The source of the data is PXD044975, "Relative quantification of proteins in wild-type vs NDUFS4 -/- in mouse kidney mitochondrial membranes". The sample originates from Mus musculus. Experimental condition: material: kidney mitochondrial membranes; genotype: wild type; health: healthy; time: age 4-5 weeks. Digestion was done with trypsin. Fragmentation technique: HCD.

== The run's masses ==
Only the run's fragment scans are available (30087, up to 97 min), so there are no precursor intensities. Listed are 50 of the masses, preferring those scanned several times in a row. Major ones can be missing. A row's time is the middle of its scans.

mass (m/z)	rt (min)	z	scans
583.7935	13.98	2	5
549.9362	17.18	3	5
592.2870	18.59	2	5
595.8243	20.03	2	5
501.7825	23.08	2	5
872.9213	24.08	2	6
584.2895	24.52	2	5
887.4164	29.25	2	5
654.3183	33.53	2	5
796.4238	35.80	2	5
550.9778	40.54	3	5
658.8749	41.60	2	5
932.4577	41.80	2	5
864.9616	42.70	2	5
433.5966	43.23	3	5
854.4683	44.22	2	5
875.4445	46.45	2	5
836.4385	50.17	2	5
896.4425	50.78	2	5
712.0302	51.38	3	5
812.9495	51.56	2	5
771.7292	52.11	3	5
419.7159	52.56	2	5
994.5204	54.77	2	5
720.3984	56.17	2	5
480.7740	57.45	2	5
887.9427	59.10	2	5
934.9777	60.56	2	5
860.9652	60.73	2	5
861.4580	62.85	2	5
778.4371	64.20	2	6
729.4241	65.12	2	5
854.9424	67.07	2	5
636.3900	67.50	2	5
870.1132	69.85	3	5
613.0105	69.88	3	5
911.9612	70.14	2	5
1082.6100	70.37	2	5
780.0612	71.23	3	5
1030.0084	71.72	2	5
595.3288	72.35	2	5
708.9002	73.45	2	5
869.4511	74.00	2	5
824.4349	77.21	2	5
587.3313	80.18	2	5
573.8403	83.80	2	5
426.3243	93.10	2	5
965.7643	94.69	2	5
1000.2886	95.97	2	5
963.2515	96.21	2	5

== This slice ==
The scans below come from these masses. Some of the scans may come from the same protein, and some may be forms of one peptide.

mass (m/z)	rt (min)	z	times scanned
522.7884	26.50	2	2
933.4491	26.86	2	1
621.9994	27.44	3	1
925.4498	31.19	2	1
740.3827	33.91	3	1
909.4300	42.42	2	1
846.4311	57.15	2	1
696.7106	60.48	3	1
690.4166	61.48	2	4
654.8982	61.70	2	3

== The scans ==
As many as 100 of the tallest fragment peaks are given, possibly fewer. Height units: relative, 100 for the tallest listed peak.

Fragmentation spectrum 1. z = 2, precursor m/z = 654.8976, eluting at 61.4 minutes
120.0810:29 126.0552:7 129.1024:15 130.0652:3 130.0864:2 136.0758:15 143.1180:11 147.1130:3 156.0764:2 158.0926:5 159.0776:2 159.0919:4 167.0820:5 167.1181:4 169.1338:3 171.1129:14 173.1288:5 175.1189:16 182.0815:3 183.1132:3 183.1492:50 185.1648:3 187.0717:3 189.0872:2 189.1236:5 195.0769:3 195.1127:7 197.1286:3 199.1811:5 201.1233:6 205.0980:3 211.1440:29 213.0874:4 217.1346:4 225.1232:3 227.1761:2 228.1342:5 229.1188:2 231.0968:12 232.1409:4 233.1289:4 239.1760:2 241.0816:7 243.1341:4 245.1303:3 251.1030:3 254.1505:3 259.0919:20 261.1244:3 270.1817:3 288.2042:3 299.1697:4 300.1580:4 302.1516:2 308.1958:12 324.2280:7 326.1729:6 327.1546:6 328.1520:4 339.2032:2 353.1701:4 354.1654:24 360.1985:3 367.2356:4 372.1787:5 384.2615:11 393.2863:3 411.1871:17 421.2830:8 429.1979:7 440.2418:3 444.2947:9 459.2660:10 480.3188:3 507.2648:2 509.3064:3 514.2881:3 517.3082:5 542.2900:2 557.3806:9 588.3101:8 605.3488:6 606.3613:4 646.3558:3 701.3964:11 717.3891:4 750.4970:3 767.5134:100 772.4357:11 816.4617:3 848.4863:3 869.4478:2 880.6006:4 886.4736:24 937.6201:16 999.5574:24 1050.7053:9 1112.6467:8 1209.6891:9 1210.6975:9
Leading candidate: EELGLPILGVLR
Probability correct: 0.99
Fragment annotation: 158.09 = y1-NH3, 175.12 = y1, 231.10 = a2, 241.08 = b2-H2O, 259.09 = b2, 270.18 = int. LGV, 288.20 = y2, 300.16 = int. ELG, 324.23 = int. LPI, 354.17 = b3-H2O, 372.18 = b3, 384.26 = y7^2, 411.19 = b4-H2O, 429.20 = b4, 444.29 = y4, 480.32 = int. PILGV, 514.29 = a5, 542.29 = b5, 557.38 = y5, 750.50 = y7-NH3, 767.51 = y7, 880.60 = y8, 937.62 = y9, 1050.71 = y10

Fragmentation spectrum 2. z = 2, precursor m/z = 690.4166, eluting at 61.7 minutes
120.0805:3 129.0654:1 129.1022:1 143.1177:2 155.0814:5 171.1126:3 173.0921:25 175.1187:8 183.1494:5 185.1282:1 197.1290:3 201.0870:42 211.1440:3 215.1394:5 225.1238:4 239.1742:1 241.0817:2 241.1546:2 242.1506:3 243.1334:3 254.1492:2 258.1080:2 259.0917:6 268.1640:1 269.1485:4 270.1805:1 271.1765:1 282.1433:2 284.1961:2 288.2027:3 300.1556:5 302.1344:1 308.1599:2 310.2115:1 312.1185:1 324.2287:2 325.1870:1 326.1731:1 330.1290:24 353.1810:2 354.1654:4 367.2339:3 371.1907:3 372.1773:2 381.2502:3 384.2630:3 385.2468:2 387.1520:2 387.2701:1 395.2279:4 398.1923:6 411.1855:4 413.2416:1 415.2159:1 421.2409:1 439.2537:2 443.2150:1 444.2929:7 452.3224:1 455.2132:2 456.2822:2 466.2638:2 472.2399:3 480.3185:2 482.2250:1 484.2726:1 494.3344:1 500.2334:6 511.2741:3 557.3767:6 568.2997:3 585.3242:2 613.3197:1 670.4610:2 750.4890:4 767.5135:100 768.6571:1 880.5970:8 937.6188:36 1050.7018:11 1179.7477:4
Relative to scan 1, this peptide measures about 71.04 Da heavier. The peaks in common include scan 1's y2, y4, y5, y7, y7^2, y8, y9 and y10. Shifted by that mass: that scan's b2 to 330.13 (b3 here), b3 to 443.22 (b4 here), b4 to 500.23 (b5 here), b5 to 613.32 (b6 here).
Leading candidate: AEELGLPILGVLR
Probability correct: 0.99
Fragment annotation: 143.12 = int. LG-CO, 171.11 = int. LG, 173.09 = a2, 175.12 = y1, 183.15 = int. LP-CO, 201.09 = b2, 211.14 = int. LP, 215.14 = int. EL-CO, 225.12 = int. EL-H2O, 241.08 = int. EE-H2O, 243.13 = int. EL, 259.09 = int. EE, 268.16 = int. GLP, 270.18 = int. LGV, 271.18 = y2-NH3, 282.14 = int. ELG-H2O, 284.20 = int. LGL, 288.20 = y2, 300.16 = int. ELG, 302.13 = a3, 312.12 = b3-H2O, 324.23 = int. LPI, 330.13 = b3, 354.17 = int. EEL-H2O, 372.18 = int. EEL, 381.25 = int. LGLP, 384.26 = y7^2, 387.27 = y3, 413.24 = int. ELGL, 415.22 = a4, 443.22 = b4, 444.29 = y4, 472.24 = a5, 480.32 = int. PILGV, 482.23 = b5-H2O, 500.23 = b5, 557.38 = y5, 585.32 = a6, 613.32 = b6, 670.46 = y6, 750.49 = y7-NH3, 767.51 = y7, 880.60 = y8, 937.62 = y9, 1050.70 = y10, 1179.75 = y11

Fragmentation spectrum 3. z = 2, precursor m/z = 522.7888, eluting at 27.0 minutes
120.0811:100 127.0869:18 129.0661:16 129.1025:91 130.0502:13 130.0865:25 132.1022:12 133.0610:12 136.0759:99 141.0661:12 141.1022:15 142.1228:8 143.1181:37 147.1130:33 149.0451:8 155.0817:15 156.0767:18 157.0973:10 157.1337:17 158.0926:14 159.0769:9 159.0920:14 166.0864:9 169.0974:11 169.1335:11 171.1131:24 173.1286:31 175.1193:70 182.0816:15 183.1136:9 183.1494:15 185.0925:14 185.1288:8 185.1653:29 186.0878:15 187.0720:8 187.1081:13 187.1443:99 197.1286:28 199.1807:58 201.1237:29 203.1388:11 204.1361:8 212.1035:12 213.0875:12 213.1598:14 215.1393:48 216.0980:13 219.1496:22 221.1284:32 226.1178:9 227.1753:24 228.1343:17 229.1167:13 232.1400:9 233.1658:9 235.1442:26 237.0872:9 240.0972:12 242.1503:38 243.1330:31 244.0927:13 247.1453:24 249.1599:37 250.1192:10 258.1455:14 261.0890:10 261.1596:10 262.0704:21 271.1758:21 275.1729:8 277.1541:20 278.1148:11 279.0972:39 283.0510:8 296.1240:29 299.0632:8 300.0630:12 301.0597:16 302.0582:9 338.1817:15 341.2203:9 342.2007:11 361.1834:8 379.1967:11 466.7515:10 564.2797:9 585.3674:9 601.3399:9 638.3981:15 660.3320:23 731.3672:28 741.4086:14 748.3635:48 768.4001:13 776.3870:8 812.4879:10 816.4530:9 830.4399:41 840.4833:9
Leading candidate: TIVAAVEEGR
Probability correct: 0.99
Fragment annotation: 158.09 = y1-NH3, 175.12 = y1, 187.14 = a2, 197.13 = b2-H2O, 215.14 = b2, 232.14 = y2, 361.18 = y3, 660.33 = y6, 731.37 = y7, 830.44 = y8

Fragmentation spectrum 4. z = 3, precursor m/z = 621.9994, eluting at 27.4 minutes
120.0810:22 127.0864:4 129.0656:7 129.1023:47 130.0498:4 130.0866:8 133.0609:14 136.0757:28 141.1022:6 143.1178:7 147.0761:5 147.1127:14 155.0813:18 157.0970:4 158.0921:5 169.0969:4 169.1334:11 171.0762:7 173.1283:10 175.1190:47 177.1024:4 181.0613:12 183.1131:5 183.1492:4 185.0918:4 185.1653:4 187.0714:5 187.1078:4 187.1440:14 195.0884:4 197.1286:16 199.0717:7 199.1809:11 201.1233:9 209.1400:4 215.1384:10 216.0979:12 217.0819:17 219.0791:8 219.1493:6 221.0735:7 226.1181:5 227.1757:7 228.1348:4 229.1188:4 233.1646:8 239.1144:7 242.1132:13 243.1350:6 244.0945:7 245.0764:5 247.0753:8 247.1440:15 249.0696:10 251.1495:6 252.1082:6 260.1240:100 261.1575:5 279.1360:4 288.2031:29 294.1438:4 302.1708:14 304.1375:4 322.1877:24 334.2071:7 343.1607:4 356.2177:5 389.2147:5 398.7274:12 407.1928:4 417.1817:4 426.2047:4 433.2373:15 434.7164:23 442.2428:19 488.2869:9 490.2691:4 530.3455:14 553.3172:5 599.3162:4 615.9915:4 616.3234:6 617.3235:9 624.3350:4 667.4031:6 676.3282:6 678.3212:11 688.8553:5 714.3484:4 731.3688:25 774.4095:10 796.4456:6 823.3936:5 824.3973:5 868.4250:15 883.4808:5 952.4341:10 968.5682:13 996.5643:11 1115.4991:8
Leading candidate: RLFLHESIHNEVVDR
Probability correct: 0.99
Fragment annotation: 120.08 = imm. F, 127.09 = b2-NH3^2, 158.09 = y1-NH3, 175.12 = y1, 334.21 = b5^2, 343.16 = int. NEV, 389.21 = y3, 398.73 = b6^2, 426.20 = y7-NH3^2, 433.24 = b7-H2O^2, 434.72 = y7^2, 442.24 = b7^2, 488.29 = y4, 490.27 = b8-NH3^2, 530.35 = b4, 599.32 = y5-H2O, 615.99 = prec-H2O^3, 616.32 = prec-NH3^3, 617.32 = y5, 624.34 = b10^2, 667.40 = b5, 688.86 = b11^2, 714.35 = y6-NH3, 731.37 = y6, 796.45 = b6, 868.43 = y7, 883.48 = b7, 968.57 = a8, 996.56 = b8

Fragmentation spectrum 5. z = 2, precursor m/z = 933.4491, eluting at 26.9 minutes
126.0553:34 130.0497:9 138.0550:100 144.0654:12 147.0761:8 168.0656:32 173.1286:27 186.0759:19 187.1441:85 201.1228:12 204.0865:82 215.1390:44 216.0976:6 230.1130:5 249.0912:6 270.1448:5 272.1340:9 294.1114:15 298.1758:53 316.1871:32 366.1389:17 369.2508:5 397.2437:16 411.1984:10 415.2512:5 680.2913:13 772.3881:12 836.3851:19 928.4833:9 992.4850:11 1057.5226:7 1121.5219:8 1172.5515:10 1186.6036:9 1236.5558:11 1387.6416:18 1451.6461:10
Leading candidate: TITVSQDEGVRPSTTM[Oxidation]Q
Probability correct: 0.99
Fragment annotation: 130.05 = y1-NH3, 147.08 = y1, 173.13 = int. TV-CO, 187.14 = a2, 201.12 = int. TV, 215.14 = b2, 216.10 = int. SQ, 230.11 = y2-CH4SO, 249.09 = int. TM[Oxidation], 294.11 = y2, 298.18 = b3-H2O, 316.19 = b3, 397.24 = b4-H2O, 415.25 = b4, 680.29 = y6, 836.39 = y7, 928.48 = y9-CH4SO, 992.49 = y9, 1057.52 = y10-CH4SO, 1121.52 = y10, 1172.55 = y11-CH4SO, 1186.60 = b11, 1236.56 = y11, 1387.64 = y13-CH4SO, 1451.65 = y13

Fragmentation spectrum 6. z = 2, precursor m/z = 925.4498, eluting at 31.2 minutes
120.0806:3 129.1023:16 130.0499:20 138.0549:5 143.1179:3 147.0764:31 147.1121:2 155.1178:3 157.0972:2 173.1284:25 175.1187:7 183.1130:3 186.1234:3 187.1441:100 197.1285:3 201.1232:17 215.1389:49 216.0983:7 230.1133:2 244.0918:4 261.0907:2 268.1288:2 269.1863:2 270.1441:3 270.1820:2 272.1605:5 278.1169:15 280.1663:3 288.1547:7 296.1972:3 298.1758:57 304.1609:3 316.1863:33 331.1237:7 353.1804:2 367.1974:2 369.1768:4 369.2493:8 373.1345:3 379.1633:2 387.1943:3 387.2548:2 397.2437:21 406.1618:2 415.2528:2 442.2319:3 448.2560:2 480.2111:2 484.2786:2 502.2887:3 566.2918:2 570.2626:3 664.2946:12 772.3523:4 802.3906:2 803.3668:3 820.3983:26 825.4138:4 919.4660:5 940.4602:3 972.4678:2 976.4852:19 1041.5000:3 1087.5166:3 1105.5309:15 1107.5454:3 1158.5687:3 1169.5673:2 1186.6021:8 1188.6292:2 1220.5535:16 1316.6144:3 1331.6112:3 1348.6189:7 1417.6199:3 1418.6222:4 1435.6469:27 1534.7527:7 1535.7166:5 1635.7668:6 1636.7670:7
Against scan 5, the neutral mass is about 16.00 Da lighter. Shared peaks include that scan's b2, b3, b4, b11 and y1. Moved by the same mass: scan 5's y2 to 278.12, y6 to 664.29, y7 to 820.40, y9 to 976.49, y10 to 1105.53.
Leading candidate: TITVSQDEGVRPSTTMQ
Probability correct: 0.99
Fragment annotation: 129.10 = int. GV-CO, 130.05 = y1-NH3, 147.08 = y1, 157.10 = int. GV, 173.13 = int. TV-CO, 183.11 = int. TV-H2O, 187.14 = a2, 197.13 = b2-H2O, 201.12 = int. TV, 215.14 = b2, 216.10 = int. SQ, 244.09 = int. QD, 261.09 = y2-NH3, 270.14 = int. TVS-H2O, 278.12 = y2, 288.15 = int. TVS, 298.18 = b3-H2O, 316.19 = b3, 331.12 = int. SQD, 373.13 = int. QDE, 379.16 = y3, 397.24 = b4-H2O, 415.25 = b4, 480.21 = y4, 484.28 = b5-H2O, 502.29 = b5, 664.29 = y6, 802.39 = y7-H2O, 803.37 = y7-NH3, 820.40 = y7, 919.47 = y8, 976.49 = y9, 1087.52 = y10-H2O, 1105.53 = y10, 1169.57 = b11-NH3, 1186.60 = b11, 1220.55 = y11, 1348.62 = y12, 1417.62 = y13-H2O, 1418.62 = y13-NH3, 1435.65 = y13, 1635.77 = y15, 1636.77 = y15 isotope

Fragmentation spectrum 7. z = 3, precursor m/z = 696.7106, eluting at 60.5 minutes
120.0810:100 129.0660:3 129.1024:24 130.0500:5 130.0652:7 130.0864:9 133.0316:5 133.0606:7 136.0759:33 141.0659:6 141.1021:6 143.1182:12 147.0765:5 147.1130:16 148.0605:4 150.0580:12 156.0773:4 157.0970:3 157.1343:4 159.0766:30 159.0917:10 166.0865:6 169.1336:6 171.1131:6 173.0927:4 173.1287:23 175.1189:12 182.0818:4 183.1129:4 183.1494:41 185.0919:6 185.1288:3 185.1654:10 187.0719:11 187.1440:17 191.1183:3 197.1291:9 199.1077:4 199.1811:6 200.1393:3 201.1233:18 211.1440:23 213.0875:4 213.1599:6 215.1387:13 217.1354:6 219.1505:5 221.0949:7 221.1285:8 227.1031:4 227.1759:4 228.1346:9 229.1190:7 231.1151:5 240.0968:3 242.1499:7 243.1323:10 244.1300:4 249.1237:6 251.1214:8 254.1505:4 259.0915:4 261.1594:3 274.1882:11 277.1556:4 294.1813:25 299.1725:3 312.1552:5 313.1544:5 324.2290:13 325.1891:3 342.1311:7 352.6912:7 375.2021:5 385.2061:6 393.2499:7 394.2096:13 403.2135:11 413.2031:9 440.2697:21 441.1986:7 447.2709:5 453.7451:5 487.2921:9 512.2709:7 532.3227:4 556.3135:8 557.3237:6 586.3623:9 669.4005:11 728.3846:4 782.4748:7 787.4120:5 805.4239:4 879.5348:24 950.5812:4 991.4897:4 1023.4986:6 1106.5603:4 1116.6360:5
Leading candidate: DAPIVHQETFAPILYVFK
Probability correct: 0.99
Fragment annotation: 120.08 = imm. F, 129.10 = y1-H2O, 130.09 = y1-NH3, 136.08 = imm. Y, 147.11 = y1, 159.08 = a2, 187.07 = b2, 197.13 = y3^2, 277.16 = y2-NH3, 294.18 = y2, 324.23 = int. PIL, 393.25 = y3, 440.27 = y7^2, 447.27 = int. PIVH, 487.29 = int. PILY, 556.31 = y4, 586.36 = int. PILYV, 669.40 = y5, 782.47 = y6, 879.53 = y7, 950.58 = y8, 991.49 = b9

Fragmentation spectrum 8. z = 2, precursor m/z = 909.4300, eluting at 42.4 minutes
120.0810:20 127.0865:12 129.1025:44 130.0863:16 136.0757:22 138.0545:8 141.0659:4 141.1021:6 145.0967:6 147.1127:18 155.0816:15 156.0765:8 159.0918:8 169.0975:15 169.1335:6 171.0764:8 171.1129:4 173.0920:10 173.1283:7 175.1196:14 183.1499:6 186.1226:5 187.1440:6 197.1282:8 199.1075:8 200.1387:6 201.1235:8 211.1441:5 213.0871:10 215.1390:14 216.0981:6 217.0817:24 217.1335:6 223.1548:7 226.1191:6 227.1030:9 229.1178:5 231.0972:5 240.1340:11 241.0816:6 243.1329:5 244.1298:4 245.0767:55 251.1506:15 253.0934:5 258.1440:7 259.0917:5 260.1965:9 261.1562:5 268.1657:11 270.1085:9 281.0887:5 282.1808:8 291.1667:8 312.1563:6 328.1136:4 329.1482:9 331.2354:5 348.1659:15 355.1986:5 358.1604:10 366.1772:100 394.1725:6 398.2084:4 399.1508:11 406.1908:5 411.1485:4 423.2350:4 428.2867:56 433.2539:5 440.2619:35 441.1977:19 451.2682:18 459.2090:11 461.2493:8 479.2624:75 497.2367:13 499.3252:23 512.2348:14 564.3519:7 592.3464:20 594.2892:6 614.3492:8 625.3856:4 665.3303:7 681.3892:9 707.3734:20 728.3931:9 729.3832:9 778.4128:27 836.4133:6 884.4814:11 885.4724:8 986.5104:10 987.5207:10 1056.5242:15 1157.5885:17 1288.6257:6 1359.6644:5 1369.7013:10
Leading candidate: DEITAMTGDGVNDAPALK
Probability correct: 0.99
Fragment annotation: 129.10 = y1-H2O, 130.09 = y1-NH3, 147.11 = y1, 217.08 = a2, 240.13 = int. APA, 245.08 = b2, 260.20 = y2, 282.18 = int. PAL, 329.15 = int. VND, 331.24 = y3, 358.16 = b3, 428.29 = y4, 441.20 = b4-H2O, 459.21 = b4, 499.33 = y5, 512.23 = b5-H2O, 614.35 = y6, 728.39 = y7, 884.48 = y9, 1056.52 = y11, 1157.59 = y12, 1288.63 = y13, 1359.66 = y14

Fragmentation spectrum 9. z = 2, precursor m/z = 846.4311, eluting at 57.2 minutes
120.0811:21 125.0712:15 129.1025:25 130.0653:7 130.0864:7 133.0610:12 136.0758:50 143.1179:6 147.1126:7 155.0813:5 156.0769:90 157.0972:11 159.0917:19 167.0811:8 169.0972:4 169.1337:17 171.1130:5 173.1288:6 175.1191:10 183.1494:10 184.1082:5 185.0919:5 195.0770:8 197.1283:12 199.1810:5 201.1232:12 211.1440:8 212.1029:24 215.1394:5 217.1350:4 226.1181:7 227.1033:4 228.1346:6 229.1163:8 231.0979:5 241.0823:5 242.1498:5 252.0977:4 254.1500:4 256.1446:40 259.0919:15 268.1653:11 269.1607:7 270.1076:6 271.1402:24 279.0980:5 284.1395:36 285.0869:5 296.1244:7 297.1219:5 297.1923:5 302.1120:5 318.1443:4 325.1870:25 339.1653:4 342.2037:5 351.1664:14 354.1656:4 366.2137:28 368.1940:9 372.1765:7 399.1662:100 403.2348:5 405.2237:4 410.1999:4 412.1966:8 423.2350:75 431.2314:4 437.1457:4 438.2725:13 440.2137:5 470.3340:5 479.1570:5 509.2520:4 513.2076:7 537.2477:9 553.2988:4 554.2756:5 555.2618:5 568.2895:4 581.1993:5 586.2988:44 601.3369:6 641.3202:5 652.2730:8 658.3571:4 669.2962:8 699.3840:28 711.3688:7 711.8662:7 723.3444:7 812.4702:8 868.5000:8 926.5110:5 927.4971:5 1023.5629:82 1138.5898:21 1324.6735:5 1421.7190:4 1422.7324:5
Leading candidate: VGNPWDPNILYGPLH
Probability correct: 0.99
Fragment annotation: 129.10 = a2, 136.08 = imm. Y, 155.08 = int. GP, 156.08 = y1, 157.10 = b2, 159.09 = imm. W, 183.15 = int. PL-CO, 184.11 = int. NP-CO, 211.14 = int. PL, 212.10 = int. NP, 228.13 = int. NI, 256.14 = int. PW-CO, 268.17 = int. GPL, 269.16 = y2, 271.14 = b3, 284.14 = int. PW, 302.11 = int. WD, 318.14 = int. YGP, 325.19 = int. PNI, 351.17 = b4-NH3, 366.21 = y3, 368.19 = b4, 399.17 = int. PWD, 405.22 = y4-H2O, 423.24 = y4, 431.23 = int. LYGP, 438.27 = int. PNIL, 440.21 = int. DPNI, 513.21 = int. NPWD, 537.25 = b5-NH3, 554.28 = b5, 586.30 = y5, 601.34 = int. PNILY, 652.27 = b6-NH3, 658.36 = int. PNILYG, 669.30 = b6, 699.38 = y6, 711.37 = y12^2, 711.87 = y12^2 isotope, 723.34 = int. PWDPNI, 812.47 = y7, 926.51 = y8, 1023.56 = y9, 1138.59 = y10, 1324.67 = y11, 1421.72 = y12, 1422.73 = y12 isotope

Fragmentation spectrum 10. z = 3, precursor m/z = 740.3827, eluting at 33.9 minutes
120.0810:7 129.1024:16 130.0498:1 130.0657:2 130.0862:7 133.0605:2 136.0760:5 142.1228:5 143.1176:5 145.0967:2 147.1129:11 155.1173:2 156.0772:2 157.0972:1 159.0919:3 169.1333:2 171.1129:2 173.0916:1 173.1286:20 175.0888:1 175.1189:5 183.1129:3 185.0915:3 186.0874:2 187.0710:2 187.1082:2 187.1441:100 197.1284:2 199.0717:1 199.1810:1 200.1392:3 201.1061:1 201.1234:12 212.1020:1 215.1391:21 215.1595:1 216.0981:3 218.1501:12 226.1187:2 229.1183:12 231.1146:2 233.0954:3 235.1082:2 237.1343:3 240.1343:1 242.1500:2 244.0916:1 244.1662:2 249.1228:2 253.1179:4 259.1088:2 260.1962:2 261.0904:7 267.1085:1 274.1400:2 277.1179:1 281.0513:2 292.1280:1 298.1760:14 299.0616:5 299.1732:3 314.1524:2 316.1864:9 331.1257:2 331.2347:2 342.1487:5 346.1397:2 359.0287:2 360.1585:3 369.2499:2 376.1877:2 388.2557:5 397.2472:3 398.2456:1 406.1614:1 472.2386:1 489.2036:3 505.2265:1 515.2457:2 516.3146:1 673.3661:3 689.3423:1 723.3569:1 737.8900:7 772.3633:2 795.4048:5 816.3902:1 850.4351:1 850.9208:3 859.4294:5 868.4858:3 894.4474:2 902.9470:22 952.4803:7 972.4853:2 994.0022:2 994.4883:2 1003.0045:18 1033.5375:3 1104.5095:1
Relative to scan 6, the neutral mass is about 369.24 Da heavier. The peaks in common include scan 6's b2 and b3. Moved by the same mass: that scan's y1 to 516.31 (y5 here), y6 to 1033.54 (y10 here).
Leading candidate: TITVSQDEGVRPSTTMQGLAK
Probability correct: 0.99
Fragment annotation: 129.10 = y1-H2O, 130.09 = y1-NH3, 143.12 = int. GL-CO, 147.11 = y1, 157.10 = int. GV, 171.11 = int. GL, 185.09 = int. PS, 186.09 = int. QG, 187.07 = int. EG, 187.11 = int. VS, 187.14 = a2, 197.13 = b2-H2O, 200.14 = y2-H2O, 201.12 = y2-NH3, 215.14 = b2, 216.10 = int. SQ, 218.15 = y2, 233.10 = int. TM, 242.15 = int. GLA, 244.09 = int. QD, 298.18 = b3-H2O, 299.17 = int. QGL, 316.19 = b3, 331.13 = int. SQD, 331.23 = y3, 388.26 = y4, 397.25 = b4-H2O, 516.31 = y5, 673.37 = y13^2, 737.89 = y14^2, 795.40 = y15^2, 850.92 = y16-NH3^2, 859.43 = y16^2, 902.95 = y17^2, 952.48 = y18^2, 994.00 = y19-H2O^2, 994.49 = y19-NH3^2, 1003.00 = y19^2, 1033.54 = y10

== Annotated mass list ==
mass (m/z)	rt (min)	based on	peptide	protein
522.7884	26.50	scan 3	TIVAAVEEGR	Atp2a2 (or a close relative)
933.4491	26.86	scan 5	TITVSQDEGVRPSTTM[Oxidation]Q	Acaa1a (or a close relative)
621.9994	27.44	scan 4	RLFLHESIHNEVVDR	Aldh7a1
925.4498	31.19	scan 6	TITVSQDEGVRPSTTMQ	Acaa1a (or a close relative)
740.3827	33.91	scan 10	TITVSQDEGVRPSTTMQGLAK	Acaa1a (or a close relative)
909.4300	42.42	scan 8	DEITAMTGDGVNDAPALK	Atp2a2 (or a close relative)
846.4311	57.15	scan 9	VGNPWDPNILYGPLH	Aldh7a1
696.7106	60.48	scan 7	DAPIVHQETFAPILYVFK	Aldh7a1
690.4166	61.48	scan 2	AEELGLPILGVLR	Acaa1a (or a close relative)
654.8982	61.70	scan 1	EELGLPILGVLR	Acaa1a (or a close relative)

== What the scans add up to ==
- Scans 1, 2, 5, 6 and 10: 4 peptides of 3-ketoacyl-CoA thiolase A, peroxisomal (Acaa1a, Q921H8). These scans cover residues 239-259 and 293-305 of its 424 residues. Each could also come from a close relative.
- Scans 3 and 8: 2 peptides of Sarcoplasmic/endoplasmic reticulum calcium ATPase 2 (Atp2a2, O55143). These scans cover residues 694-711 and 741-750 of its 1044 residues. Each could also come from a close relative.
- Scans 4, 7 and 9: 3 peptides of Alpha-aminoadipic semialdehyde dehydrogenase (Aldh7a1, Q9DBF1). These scans cover residues 335-349, 359-373 and 420-437 of its 539 residues.